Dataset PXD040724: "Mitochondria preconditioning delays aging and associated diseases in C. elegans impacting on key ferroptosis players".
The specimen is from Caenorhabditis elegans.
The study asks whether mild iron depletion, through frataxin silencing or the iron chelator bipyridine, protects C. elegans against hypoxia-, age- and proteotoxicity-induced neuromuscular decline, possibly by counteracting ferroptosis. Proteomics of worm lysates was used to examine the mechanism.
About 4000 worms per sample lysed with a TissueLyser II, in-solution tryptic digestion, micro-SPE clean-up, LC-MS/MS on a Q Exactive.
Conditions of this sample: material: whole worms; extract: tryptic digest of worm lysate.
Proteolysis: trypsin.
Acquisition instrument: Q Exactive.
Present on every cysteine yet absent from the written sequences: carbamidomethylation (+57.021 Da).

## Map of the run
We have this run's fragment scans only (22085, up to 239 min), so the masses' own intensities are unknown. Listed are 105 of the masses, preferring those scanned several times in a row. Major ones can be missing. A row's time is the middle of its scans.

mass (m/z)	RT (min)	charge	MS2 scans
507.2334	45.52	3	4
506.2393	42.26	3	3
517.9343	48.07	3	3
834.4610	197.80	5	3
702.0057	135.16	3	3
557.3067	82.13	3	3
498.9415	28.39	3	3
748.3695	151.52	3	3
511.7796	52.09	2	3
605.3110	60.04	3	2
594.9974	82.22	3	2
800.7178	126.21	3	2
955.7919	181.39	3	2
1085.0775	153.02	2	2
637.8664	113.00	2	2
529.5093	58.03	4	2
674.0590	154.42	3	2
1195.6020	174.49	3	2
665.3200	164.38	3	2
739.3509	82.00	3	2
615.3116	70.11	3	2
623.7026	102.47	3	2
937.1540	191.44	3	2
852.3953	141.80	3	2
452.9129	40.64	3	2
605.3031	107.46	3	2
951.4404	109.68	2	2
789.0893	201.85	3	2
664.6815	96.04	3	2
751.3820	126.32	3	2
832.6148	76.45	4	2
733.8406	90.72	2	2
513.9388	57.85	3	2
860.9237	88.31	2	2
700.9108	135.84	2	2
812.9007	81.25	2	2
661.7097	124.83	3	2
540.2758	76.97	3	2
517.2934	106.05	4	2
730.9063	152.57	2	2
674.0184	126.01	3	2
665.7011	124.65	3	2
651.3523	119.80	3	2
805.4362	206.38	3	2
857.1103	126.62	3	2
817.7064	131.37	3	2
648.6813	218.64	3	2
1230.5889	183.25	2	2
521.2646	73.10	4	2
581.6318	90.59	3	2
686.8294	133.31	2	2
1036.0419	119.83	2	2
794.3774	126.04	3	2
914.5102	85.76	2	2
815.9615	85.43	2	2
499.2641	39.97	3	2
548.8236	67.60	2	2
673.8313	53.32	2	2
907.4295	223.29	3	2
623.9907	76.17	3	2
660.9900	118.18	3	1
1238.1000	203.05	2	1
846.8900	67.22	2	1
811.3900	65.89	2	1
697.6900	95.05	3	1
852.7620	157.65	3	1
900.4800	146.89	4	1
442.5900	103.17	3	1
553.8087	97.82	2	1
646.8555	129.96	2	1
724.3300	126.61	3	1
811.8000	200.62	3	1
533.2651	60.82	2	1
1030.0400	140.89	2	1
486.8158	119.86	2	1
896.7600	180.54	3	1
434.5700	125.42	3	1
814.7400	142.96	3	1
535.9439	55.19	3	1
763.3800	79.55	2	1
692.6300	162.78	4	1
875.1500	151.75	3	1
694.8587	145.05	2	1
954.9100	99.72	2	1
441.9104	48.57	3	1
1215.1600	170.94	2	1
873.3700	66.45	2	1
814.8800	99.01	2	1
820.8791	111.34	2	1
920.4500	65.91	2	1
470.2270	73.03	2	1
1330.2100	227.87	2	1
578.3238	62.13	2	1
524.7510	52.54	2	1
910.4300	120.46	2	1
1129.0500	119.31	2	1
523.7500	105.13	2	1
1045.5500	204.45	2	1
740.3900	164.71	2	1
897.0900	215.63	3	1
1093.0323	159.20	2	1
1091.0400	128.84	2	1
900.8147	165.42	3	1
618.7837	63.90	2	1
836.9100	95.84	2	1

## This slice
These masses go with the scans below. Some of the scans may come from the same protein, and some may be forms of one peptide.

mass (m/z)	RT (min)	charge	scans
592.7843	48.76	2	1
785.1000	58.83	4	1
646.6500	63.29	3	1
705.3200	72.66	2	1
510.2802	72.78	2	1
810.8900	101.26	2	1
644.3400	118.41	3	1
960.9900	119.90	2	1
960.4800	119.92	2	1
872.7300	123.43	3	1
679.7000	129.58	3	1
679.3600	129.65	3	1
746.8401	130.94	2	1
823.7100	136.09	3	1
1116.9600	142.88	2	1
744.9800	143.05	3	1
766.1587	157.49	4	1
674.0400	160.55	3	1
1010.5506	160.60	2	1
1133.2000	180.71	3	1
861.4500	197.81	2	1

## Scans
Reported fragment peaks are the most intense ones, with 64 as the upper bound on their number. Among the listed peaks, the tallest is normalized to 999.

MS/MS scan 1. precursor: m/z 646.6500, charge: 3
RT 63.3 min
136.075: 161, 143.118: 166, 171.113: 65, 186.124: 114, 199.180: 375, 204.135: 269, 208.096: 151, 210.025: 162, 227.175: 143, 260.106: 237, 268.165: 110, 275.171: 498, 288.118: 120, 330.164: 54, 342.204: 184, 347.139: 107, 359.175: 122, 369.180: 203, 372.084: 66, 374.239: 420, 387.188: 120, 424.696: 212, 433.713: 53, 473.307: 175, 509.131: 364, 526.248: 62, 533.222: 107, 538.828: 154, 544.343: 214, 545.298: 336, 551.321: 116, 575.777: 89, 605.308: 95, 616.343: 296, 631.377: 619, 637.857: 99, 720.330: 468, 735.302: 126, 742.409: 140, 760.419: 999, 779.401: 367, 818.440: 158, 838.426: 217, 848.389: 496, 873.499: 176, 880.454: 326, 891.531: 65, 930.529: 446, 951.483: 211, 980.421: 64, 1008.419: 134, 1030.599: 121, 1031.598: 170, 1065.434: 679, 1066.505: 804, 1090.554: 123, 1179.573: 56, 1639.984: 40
Annotated peaks: [(204.135, "y2"), (275.171, "y3"), (374.239, "y4"), (473.307, "y5"), (544.343, "y6"), (631.377, "y7"), (760.419, "y8"), (873.499, "y9"), (930.529, "y10"), (1090.554, "y11"), (605.308, "b5"), (720.330, "b6"), (848.389, "b7"), (424.696, "b7++"), (1008.419, "b8"), (1065.434, "b9"), (533.222, "b9++"), (186.124, "y2-H2O"), (742.409, "y8-H2O"), (980.421, "a8"), (143.118, "int GI-CO"), (171.113, "int GI"), (288.118, "int ESA"), (330.164, "int IES"), (387.188, "int GIES"), (136.075, "imm. Y")]
Possible peptides: {"IYRGDDQCGIESAVVAGK": "high"}
Protein: Gut-specific cysteine proteinase (cpr-1, P25807)

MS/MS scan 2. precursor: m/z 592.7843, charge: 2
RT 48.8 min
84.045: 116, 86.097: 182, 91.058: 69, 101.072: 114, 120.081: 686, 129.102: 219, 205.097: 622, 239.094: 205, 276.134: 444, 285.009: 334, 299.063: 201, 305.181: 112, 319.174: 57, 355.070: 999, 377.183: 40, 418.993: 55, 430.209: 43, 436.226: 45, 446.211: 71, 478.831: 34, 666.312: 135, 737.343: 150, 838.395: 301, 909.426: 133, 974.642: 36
Annotated peaks: [(305.181, "y3"), (436.226, "y4"), (666.312, "y6"), (737.343, "y7"), (838.395, "y8"), (909.426, "y9"), (205.097, "b2"), (276.134, "b3"), (129.102, "y1-H2O"), (446.211, "y9-H2O++"), (430.209, "b5-H2O"), (84.045, "imm. E-H2O"), (120.081, "imm. F")]
Possible peptides: {"FGAATATEMTGK": "high"}
Protein: Tubulin polymerization-promoting protein homolog (tppp-1, P91127)

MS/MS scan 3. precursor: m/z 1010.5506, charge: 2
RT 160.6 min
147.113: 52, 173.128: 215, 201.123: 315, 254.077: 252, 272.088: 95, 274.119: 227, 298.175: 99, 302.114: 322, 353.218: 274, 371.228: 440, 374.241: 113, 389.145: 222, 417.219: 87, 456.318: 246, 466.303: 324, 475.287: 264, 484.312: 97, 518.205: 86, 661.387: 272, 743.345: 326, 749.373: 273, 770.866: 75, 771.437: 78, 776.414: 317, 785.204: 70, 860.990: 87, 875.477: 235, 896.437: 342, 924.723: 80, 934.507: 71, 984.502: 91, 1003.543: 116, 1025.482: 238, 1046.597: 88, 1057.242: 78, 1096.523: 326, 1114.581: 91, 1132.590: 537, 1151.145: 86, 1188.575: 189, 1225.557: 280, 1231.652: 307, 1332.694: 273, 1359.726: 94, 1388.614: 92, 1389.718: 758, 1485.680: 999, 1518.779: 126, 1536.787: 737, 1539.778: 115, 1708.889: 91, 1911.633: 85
Annotated peaks: [(147.113, "y1"), (374.241, "y4"), (475.287, "y5"), (661.387, "y7"), (776.414, "y8"), (875.477, "y9"), (1003.543, "y10"), (1132.590, "y11"), (1231.652, "y12"), (1332.694, "y13"), (1389.718, "y14"), (1536.787, "y15"), (201.123, "b2"), (371.228, "b4"), (484.312, "b5"), (1114.581, "y11-H2O"), (1518.779, "y15-H2O"), (353.218, "b4-H2O"), (466.303, "b5-H2O"), (771.437, "b8-H2O"), (173.128, "a2"), (456.318, "a5")]
Possible peptides: {"TVLGIFGTVEQVDSVTGGLK": "high"}
Protein: Probable peptidyl-tRNA hydrolase 2 (C24G6.8, O76387)

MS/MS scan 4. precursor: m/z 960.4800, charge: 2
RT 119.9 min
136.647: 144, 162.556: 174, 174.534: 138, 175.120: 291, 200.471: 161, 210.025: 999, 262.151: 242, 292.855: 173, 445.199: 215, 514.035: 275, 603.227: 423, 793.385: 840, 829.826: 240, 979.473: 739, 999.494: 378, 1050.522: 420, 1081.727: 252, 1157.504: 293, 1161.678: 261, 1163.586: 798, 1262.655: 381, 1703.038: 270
Annotated peaks: [(175.120, "y1"), (262.151, "y2"), (793.385, "y7"), (979.473, "y9"), (1050.522, "y10"), (1163.586, "y11"), (1262.655, "y12")]
Possible peptides: {"ATEQEVVLASVPATFDSR": "fairly high"}
Protein: Gut-specific cysteine proteinase (cpr-1, P25807)

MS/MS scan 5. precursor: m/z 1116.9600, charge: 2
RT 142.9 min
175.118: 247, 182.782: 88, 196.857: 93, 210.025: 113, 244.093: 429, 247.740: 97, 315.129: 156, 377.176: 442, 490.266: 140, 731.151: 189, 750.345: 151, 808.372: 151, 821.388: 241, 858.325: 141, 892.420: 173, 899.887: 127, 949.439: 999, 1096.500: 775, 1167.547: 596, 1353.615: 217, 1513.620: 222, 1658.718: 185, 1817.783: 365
Annotated peaks: [(175.118, "y1"), (377.176, "y3"), (490.266, "y4"), (750.345, "y6"), (821.388, "y7"), (892.420, "y8"), (949.439, "y9"), (1096.500, "y10"), (1167.547, "y11"), (1353.615, "y12"), (244.093, "b2"), (315.129, "b3")]
Possible peptides: {"DQATCGSCWAFGAAEMISDR": "high"}
Protein: Gut-specific cysteine proteinase (cpr-1, P25807)

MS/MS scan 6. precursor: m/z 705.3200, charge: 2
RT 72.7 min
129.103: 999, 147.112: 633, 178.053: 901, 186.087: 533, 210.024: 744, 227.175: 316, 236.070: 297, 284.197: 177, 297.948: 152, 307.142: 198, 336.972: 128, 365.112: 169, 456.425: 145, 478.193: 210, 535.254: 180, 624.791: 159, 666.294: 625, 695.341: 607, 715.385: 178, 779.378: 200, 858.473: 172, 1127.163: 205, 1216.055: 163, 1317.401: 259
Annotated peaks: [(147.112, "y1"), (307.142, "y2"), (535.254, "y4"), (666.294, "y5"), (779.378, "y6"), (186.087, "b2"), (129.103, "y1-H2O")]
Possible peptides: {"GQSTEQLMDLCK": "high"}
Protein: Probable peptidyl-tRNA hydrolase 2 (C24G6.8, O76387)

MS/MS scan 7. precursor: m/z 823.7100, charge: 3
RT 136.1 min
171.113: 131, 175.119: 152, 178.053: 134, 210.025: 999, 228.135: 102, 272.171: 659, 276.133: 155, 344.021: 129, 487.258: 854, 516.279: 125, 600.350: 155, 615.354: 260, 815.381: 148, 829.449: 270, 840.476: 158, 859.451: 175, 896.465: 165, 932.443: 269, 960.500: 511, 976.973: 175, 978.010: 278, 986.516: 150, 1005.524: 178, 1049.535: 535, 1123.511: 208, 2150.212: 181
Annotated peaks: [(175.119, "y1"), (487.258, "y5"), (600.350, "y6"), (829.449, "y8"), (1049.535, "y10")]
Possible peptides: {"DAGCYYYLVQDAGYTQIPAGSR isolated at M+1": "low"}
Protein: Probable peptidyl-tRNA hydrolase 2 (C24G6.8, O76387), if the peptide is right

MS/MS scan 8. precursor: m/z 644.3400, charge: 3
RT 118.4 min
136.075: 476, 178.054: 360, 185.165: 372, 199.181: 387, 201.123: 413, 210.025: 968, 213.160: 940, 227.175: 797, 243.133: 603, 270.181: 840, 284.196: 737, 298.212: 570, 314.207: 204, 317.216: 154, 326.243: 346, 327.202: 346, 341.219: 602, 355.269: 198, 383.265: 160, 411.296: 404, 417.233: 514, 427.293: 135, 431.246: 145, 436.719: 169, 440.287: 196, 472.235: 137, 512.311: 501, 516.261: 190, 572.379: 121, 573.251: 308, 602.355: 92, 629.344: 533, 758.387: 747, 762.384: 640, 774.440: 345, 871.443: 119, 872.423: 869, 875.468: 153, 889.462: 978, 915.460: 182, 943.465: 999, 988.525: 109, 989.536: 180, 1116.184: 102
Annotated peaks: [(317.216, "y3"), (572.379, "y6"), (774.440, "y8"), (889.462, "y9"), (988.525, "y10"), (516.261, "b4"), (629.344, "b5"), (758.387, "b6"), (872.423, "b7"), (436.719, "b7++"), (943.465, "b8"), (472.235, "b8++"), (871.443, "y9-H2O"), (284.196, "int LIG"), (298.212, "int ALI")]
Possible peptides: {"RIDMLENAVDSDAALIGK": "fairly high"}
Protein: Histidine triad nucleotide-binding protein 1 (hint-1, P53795)

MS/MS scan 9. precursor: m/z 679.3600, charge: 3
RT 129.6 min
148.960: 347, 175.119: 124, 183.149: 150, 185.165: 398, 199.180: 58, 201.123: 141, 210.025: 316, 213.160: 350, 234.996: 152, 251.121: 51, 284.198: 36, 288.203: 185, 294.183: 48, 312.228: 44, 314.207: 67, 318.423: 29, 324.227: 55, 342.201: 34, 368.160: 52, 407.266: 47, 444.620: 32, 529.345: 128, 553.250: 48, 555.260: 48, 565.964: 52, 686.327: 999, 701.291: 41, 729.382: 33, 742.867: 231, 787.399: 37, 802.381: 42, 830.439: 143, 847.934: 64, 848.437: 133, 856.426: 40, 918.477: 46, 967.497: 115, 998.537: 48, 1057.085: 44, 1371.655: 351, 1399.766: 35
Annotated peaks: [(175.119, "y1"), (288.203, "y2"), (529.345, "y4"), (830.439, "y7"), (967.497, "y8"), (1371.655, "y11"), (686.327, "y11++"), (742.867, "y12++"), (847.934, "y14++"), (213.160, "b2"), (342.201, "b3"), (185.165, "a2"), (314.207, "a3"), (324.227, "int PII")]
Possible peptides: {"LVEPIIPCFHDADLQIR": "high"}
Protein: Protein VAC14 homolog (vacl-14, Q21225)

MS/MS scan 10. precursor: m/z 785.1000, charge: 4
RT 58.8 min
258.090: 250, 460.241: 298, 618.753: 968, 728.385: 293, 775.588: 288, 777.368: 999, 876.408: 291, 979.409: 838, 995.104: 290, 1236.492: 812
Annotated peaks: [(460.241, "y4"), (979.409, "y9"), (1236.492, "y11"), (618.753, "y11++"), (258.090, "int PC")]
Possible peptides: {"GVVTGGDYHGAGCKPYPIAPCTSGNCPESK isolated at M+1": "low"}
Protein: Gut-specific cysteine proteinase (cpr-1, P25807), if the peptide is right

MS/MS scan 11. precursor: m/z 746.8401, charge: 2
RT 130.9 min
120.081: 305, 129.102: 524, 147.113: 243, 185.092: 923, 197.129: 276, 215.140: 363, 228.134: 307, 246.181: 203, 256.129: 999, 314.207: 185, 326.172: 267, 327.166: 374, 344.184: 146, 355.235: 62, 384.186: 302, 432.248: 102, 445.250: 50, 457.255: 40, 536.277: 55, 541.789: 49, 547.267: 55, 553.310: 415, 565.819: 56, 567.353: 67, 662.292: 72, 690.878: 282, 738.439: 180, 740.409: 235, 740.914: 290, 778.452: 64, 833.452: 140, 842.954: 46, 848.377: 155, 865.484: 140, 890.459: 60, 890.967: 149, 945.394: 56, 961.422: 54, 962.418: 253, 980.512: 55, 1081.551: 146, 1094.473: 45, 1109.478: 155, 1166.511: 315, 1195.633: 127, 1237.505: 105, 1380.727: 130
Annotated peaks: [(147.113, "y1"), (246.181, "y2"), (432.248, "y4"), (547.267, "y5"), (662.292, "y6"), (848.377, "y7"), (962.418, "y8"), (1109.478, "y9"), (1166.511, "y10"), (185.092, "b2"), (256.129, "b3"), (327.166, "b4"), (384.186, "b5"), (129.102, "y1-H2O"), (344.184, "y3-NH3"), (945.394, "y8-NH3"), (228.134, "a3"), (120.081, "imm. F")]
Possible peptides: {"(+42.01)-AAAAGFNWDDADVK": "high"}
Protein: Tubulin polymerization-promoting protein homolog (tppp-1, P91127)

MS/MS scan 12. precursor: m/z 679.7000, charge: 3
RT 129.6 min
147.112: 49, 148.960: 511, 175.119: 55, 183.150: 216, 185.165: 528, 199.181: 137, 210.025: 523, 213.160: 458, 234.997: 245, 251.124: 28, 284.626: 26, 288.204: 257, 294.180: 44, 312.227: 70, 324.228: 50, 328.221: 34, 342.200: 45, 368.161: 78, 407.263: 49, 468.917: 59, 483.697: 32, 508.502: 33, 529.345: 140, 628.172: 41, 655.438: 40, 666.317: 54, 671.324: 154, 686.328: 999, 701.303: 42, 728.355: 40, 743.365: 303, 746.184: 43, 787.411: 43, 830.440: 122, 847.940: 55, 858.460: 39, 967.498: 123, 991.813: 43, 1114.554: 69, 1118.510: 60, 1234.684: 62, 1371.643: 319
Annotated peaks: [(175.119, "y1"), (288.204, "y2"), (529.345, "y4"), (830.440, "y7"), (967.498, "y8"), (1114.554, "y9"), (1371.643, "y11"), (686.328, "y11++"), (847.940, "y14++"), (213.160, "b2"), (342.200, "b3"), (185.165, "a2"), (324.228, "int PII")]
Possible peptides: {"LVEPIIPCFHDADLQIR isolated at M+1": "high"}
Protein: Protein VAC14 homolog (vacl-14, Q21225)

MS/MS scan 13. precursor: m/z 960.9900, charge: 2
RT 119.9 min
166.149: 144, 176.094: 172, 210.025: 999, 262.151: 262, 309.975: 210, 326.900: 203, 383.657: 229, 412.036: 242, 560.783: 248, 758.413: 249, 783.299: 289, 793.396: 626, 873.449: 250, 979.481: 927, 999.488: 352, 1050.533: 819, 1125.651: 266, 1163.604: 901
Annotated peaks: [(262.151, "y2"), (793.396, "y7"), (979.481, "y9"), (1050.533, "y10"), (1163.604, "y11")]
Possible peptides: {"ATEQEVVLASVPATFDSR isolated at M+1": "fairly high"}
Protein: Gut-specific cysteine proteinase (cpr-1, P25807)

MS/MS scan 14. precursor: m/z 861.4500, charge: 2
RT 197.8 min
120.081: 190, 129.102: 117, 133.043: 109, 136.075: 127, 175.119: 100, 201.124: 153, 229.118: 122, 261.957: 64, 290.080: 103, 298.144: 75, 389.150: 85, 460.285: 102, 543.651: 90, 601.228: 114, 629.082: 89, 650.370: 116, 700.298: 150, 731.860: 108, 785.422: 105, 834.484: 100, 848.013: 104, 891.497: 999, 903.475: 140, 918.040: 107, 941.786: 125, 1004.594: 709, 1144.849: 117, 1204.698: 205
Annotated peaks: [(175.119, "y1"), (460.285, "y4"), (834.484, "y7"), (891.497, "y8"), (1004.594, "y9"), (1204.698, "y11"), (229.118, "b2"), (389.150, "b3"), (601.228, "b5-H2O"), (700.298, "b6-H2O"), (201.124, "a2"), (290.080, "int CE"), (120.081, "imm. F"), (133.043, "imm. C(cam)")]
Possible peptides: {"DLCETVLGNFLTAIR": "high"}
Protein: Protein VAC14 homolog (vacl-14, Q21225)

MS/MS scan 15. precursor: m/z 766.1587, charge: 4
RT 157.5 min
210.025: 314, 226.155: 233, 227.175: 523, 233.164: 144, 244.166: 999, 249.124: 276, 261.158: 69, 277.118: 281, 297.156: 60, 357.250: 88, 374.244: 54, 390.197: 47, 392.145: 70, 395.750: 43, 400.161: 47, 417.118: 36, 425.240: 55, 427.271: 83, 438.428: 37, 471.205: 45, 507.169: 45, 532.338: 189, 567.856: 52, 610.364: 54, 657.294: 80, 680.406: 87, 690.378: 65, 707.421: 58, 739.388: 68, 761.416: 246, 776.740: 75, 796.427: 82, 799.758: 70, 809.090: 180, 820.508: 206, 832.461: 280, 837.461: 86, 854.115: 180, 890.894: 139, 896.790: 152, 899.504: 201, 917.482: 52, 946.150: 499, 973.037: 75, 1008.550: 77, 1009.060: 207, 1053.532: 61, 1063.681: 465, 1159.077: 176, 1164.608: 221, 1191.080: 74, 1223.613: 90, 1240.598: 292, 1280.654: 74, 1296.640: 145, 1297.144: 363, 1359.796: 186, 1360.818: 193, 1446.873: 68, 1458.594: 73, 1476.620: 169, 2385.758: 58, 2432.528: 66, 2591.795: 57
Annotated peaks: [(244.166, "y2"), (357.250, "y3"), (427.271, "y7++"), (1063.681, "y9"), (532.338, "y9++"), (567.856, "y10++"), (1359.796, "y12"), (680.406, "y12++"), (1446.873, "y13"), (899.504, "y16++"), (973.037, "y17++"), (1008.550, "y18++"), (896.790, "y24+++"), (227.175, "b2"), (374.244, "b3"), (226.155, "y2-H2O"), (297.156, "int PQA"), (392.145, "int FED"), (400.161, "int FHD"), (507.169, "int FEDD"), (707.421, "int PIHFLV")]
Possible peptides: {"IIFEDDEALAFHDVSPQAPIHFLVIPK": "fairly high"}
Protein: Histidine triad nucleotide-binding protein 1 (hint-1, P53795)

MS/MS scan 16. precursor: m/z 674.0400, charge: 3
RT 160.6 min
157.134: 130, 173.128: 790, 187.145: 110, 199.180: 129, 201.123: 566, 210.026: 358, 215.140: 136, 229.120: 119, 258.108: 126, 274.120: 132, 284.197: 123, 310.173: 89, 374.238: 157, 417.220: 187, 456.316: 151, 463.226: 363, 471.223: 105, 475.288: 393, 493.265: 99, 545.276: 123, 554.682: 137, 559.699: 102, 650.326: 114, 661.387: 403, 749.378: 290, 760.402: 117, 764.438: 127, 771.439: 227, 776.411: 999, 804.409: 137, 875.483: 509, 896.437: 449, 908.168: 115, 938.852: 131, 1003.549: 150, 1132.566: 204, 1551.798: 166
Same neutral mass as scan 3, in a different charge state and at about the same time. Recurring here: that scan's b2, y4, y5, y7, y8, y9, y10 and y11.
Annotated peaks: [(374.238, "y4"), (475.288, "y5"), (661.387, "y7"), (776.411, "y8"), (875.483, "y9"), (1003.549, "y10"), (1132.566, "y11"), (201.123, "b2"), (493.265, "y10-H2O++"), (771.439, "b8-H2O"), (173.128, "a2"), (229.120, "int VE"), (258.108, "int EQ"), (284.197, "int LGI")]
Possible peptides: {"TVLGIFGTVEQVDSVTGGLK": "fairly high"}
Protein: Probable peptidyl-tRNA hydrolase 2 (C24G6.8, O76387)

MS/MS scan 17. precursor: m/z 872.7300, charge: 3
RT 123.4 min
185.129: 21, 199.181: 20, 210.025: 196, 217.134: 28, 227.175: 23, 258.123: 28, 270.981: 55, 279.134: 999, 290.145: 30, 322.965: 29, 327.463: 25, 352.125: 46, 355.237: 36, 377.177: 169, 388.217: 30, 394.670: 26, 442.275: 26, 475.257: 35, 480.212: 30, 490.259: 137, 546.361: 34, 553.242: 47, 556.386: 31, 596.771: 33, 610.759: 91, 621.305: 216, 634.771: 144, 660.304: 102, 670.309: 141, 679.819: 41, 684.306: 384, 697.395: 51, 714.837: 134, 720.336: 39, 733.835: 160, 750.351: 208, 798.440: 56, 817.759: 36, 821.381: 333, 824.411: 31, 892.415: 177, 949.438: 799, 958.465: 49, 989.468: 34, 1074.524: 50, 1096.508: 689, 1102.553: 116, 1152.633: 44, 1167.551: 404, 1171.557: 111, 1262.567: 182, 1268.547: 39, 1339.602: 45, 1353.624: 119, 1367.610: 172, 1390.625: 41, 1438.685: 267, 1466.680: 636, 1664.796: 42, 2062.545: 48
Annotated peaks: [(290.145, "y2"), (377.177, "y3"), (490.259, "y4"), (621.305, "y5"), (750.351, "y6"), (821.381, "y7"), (892.415, "y8"), (949.438, "y9"), (1096.508, "y10"), (1167.551, "y11"), (1353.624, "y12"), (227.175, "b2"), (697.395, "b6"), (798.440, "b7"), (958.465, "b8"), (1102.553, "b10"), (1262.567, "b11"), (199.181, "a2"), (258.123, "int WA")]
Possible peptides: {"LIRDQATCGSCWAFGAAEMISDR isolated at M+1": "high"}
Protein: Gut-specific cysteine proteinase (cpr-1, P25807)

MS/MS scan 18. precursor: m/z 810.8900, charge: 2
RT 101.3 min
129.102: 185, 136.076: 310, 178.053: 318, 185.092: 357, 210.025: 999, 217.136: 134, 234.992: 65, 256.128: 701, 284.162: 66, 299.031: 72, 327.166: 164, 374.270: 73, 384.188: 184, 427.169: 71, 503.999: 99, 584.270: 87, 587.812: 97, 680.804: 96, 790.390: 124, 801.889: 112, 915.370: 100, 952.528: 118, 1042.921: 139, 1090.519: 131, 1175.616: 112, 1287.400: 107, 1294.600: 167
Relative to scan 11, this peptide measures about 128.10 Da heavier. The peaks in common include that scan's b2, b3, b4 and b5. Shifted by that mass: scan 11's y6 to 790.390 (y7 here), y8 to 1090.519 (y9 here), y10 to 1294.600 (y11 here).
Annotated peaks: [(374.270, "y3"), (790.390, "y7"), (1090.519, "y9"), (1294.600, "y11"), (185.092, "b2"), (256.128, "b3"), (327.166, "b4"), (384.188, "b5"), (129.102, "y1-H2O"), (801.889, "precursor-H2O++")]
Possible peptides: {"(+42.01)-AAAAGFNWDDADVKK": "high"}
Protein: Tubulin polymerization-promoting protein homolog (tppp-1, P91127)

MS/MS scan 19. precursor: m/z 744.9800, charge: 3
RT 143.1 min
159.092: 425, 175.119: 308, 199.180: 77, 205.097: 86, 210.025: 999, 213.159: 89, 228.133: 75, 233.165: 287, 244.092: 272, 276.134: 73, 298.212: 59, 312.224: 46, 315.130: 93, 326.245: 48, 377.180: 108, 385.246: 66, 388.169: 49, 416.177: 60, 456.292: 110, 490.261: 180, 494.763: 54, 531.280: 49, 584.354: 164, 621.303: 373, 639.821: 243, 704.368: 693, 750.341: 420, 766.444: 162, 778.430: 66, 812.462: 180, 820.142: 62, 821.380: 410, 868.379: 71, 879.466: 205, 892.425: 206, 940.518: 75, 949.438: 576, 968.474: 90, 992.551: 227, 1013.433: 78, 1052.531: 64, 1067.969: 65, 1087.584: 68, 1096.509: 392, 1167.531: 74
The same neutral mass as scan 5, at another charge and at about the same time. The peaks in common include scan 5's y3, y4, y6, y7, y8, y9, y10 and y11.
Annotated peaks: [(175.119, "y1"), (377.180, "y3"), (490.261, "y4"), (621.303, "y5"), (750.341, "y6"), (821.380, "y7"), (892.425, "y8"), (949.438, "y9"), (1096.509, "y10"), (1167.531, "y11"), (244.092, "b2"), (315.130, "b3"), (416.177, "b4"), (205.097, "int FG"), (276.134, "int AFG"), (159.092, "imm. W")]
Possible peptides: {"DQATCGSCWAFGAAEMISDR": "fairly high"}
Protein: Gut-specific cysteine proteinase (cpr-1, P25807)

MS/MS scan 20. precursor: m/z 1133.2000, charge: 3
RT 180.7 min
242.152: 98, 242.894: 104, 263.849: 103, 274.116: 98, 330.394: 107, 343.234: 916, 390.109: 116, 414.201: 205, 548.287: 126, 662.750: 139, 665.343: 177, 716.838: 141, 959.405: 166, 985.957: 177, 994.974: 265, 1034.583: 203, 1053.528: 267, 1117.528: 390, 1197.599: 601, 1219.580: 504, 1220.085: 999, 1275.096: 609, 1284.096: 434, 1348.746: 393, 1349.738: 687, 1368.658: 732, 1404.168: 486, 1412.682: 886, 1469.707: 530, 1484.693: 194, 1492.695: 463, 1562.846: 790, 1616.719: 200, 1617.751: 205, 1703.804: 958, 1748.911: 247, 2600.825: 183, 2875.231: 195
Annotated peaks: -
Possible peptides: no confident match

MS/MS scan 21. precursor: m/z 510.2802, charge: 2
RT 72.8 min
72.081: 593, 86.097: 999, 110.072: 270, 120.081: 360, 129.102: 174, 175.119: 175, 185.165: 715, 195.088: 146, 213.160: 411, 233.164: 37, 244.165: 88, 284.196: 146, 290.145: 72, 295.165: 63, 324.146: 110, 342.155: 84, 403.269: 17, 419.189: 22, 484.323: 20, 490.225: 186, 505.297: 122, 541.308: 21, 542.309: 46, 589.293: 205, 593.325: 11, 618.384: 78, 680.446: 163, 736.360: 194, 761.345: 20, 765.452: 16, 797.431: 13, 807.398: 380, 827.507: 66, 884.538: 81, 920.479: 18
Annotated peaks: [(175.119, "y1"), (290.145, "y2"), (419.189, "y3"), (490.225, "y4"), (589.293, "y5"), (736.360, "y6"), (807.398, "y7"), (920.479, "y8"), (213.160, "b2"), (284.196, "b3"), (185.165, "a2"), (72.081, "imm. V"), (86.097, "imm. L/I"), (120.081, "imm. F")]
Possible peptides: {"VLAFVAEDR": "high"}
Protein: Tubulin polymerization-promoting protein homolog (tppp-1, P91127)

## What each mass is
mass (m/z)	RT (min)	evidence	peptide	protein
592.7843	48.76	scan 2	FGAATATEMTGK	tppp-1
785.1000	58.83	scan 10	GVVTGGDYHGAGCKPYPIAPCTSGNCPESK isolated at M+1 (uncertain)	cpr-1, if the peptide is right
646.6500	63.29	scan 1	IYRGDDQCGIESAVVAGK	cpr-1
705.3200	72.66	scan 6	GQSTEQLMDLCK	C24G6.8
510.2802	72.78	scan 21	VLAFVAEDR	tppp-1
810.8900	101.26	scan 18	(+42.01)-AAAAGFNWDDADVKK	tppp-1
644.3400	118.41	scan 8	RIDMLENAVDSDAALIGK	hint-1
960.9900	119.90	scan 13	ATEQEVVLASVPATFDSR isolated at M+1	cpr-1
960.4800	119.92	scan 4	ATEQEVVLASVPATFDSR	cpr-1
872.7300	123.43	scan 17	LIRDQATCGSCWAFGAAEMISDR isolated at M+1	cpr-1
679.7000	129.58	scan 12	LVEPIIPCFHDADLQIR isolated at M+1	vacl-14
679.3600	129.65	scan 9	LVEPIIPCFHDADLQIR	vacl-14
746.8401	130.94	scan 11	(+42.01)-AAAAGFNWDDADVK	tppp-1
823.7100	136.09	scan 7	DAGCYYYLVQDAGYTQIPAGSR isolated at M+1 (uncertain)	C24G6.8, if the peptide is right
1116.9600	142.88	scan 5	DQATCGSCWAFGAAEMISDR	cpr-1
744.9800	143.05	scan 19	DQATCGSCWAFGAAEMISDR	cpr-1
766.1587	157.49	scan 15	IIFEDDEALAFHDVSPQAPIHFLVIPK	hint-1
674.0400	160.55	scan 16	TVLGIFGTVEQVDSVTGGLK	C24G6.8
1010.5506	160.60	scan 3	TVLGIFGTVEQVDSVTGGLK	C24G6.8
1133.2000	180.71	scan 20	no label	-
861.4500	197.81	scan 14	DLCETVLGNFLTAIR	vacl-14

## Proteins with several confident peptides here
- Scans 1, 4, 5, 13, 17 and 19: 4 peptides of Gut-specific cysteine proteinase (cpr-1, P25807). These scans cover residues 75-92, 103-125 and 309-326 of its 329 residues. Scan 10 may belong here too.
- Scans 2, 11, 18 and 21: 4 peptides of Tubulin polymerization-promoting protein homolog (tppp-1, P91127). These scans cover residues 2-16, 24-35 and 79-87 of its 180 residues.
- Scans 3, 6 and 16: 2 peptides of Probable peptidyl-tRNA hydrolase 2 (C24G6.8, O76387). These scans cover residues 258-269 and 295-314 of its 316 residues. Scan 7 may belong here too.
- Scans 8 and 15: 2 peptides of Histidine triad nucleotide-binding protein 1 (hint-1, P53795). These scans cover residues 35-61 and 63-80 of its 130 residues.
- Scans 9, 12 and 14: 2 peptides of Protein VAC14 homolog (vacl-14, Q21225). These scans cover residues 93-109 and 233-247 of its 694 residues.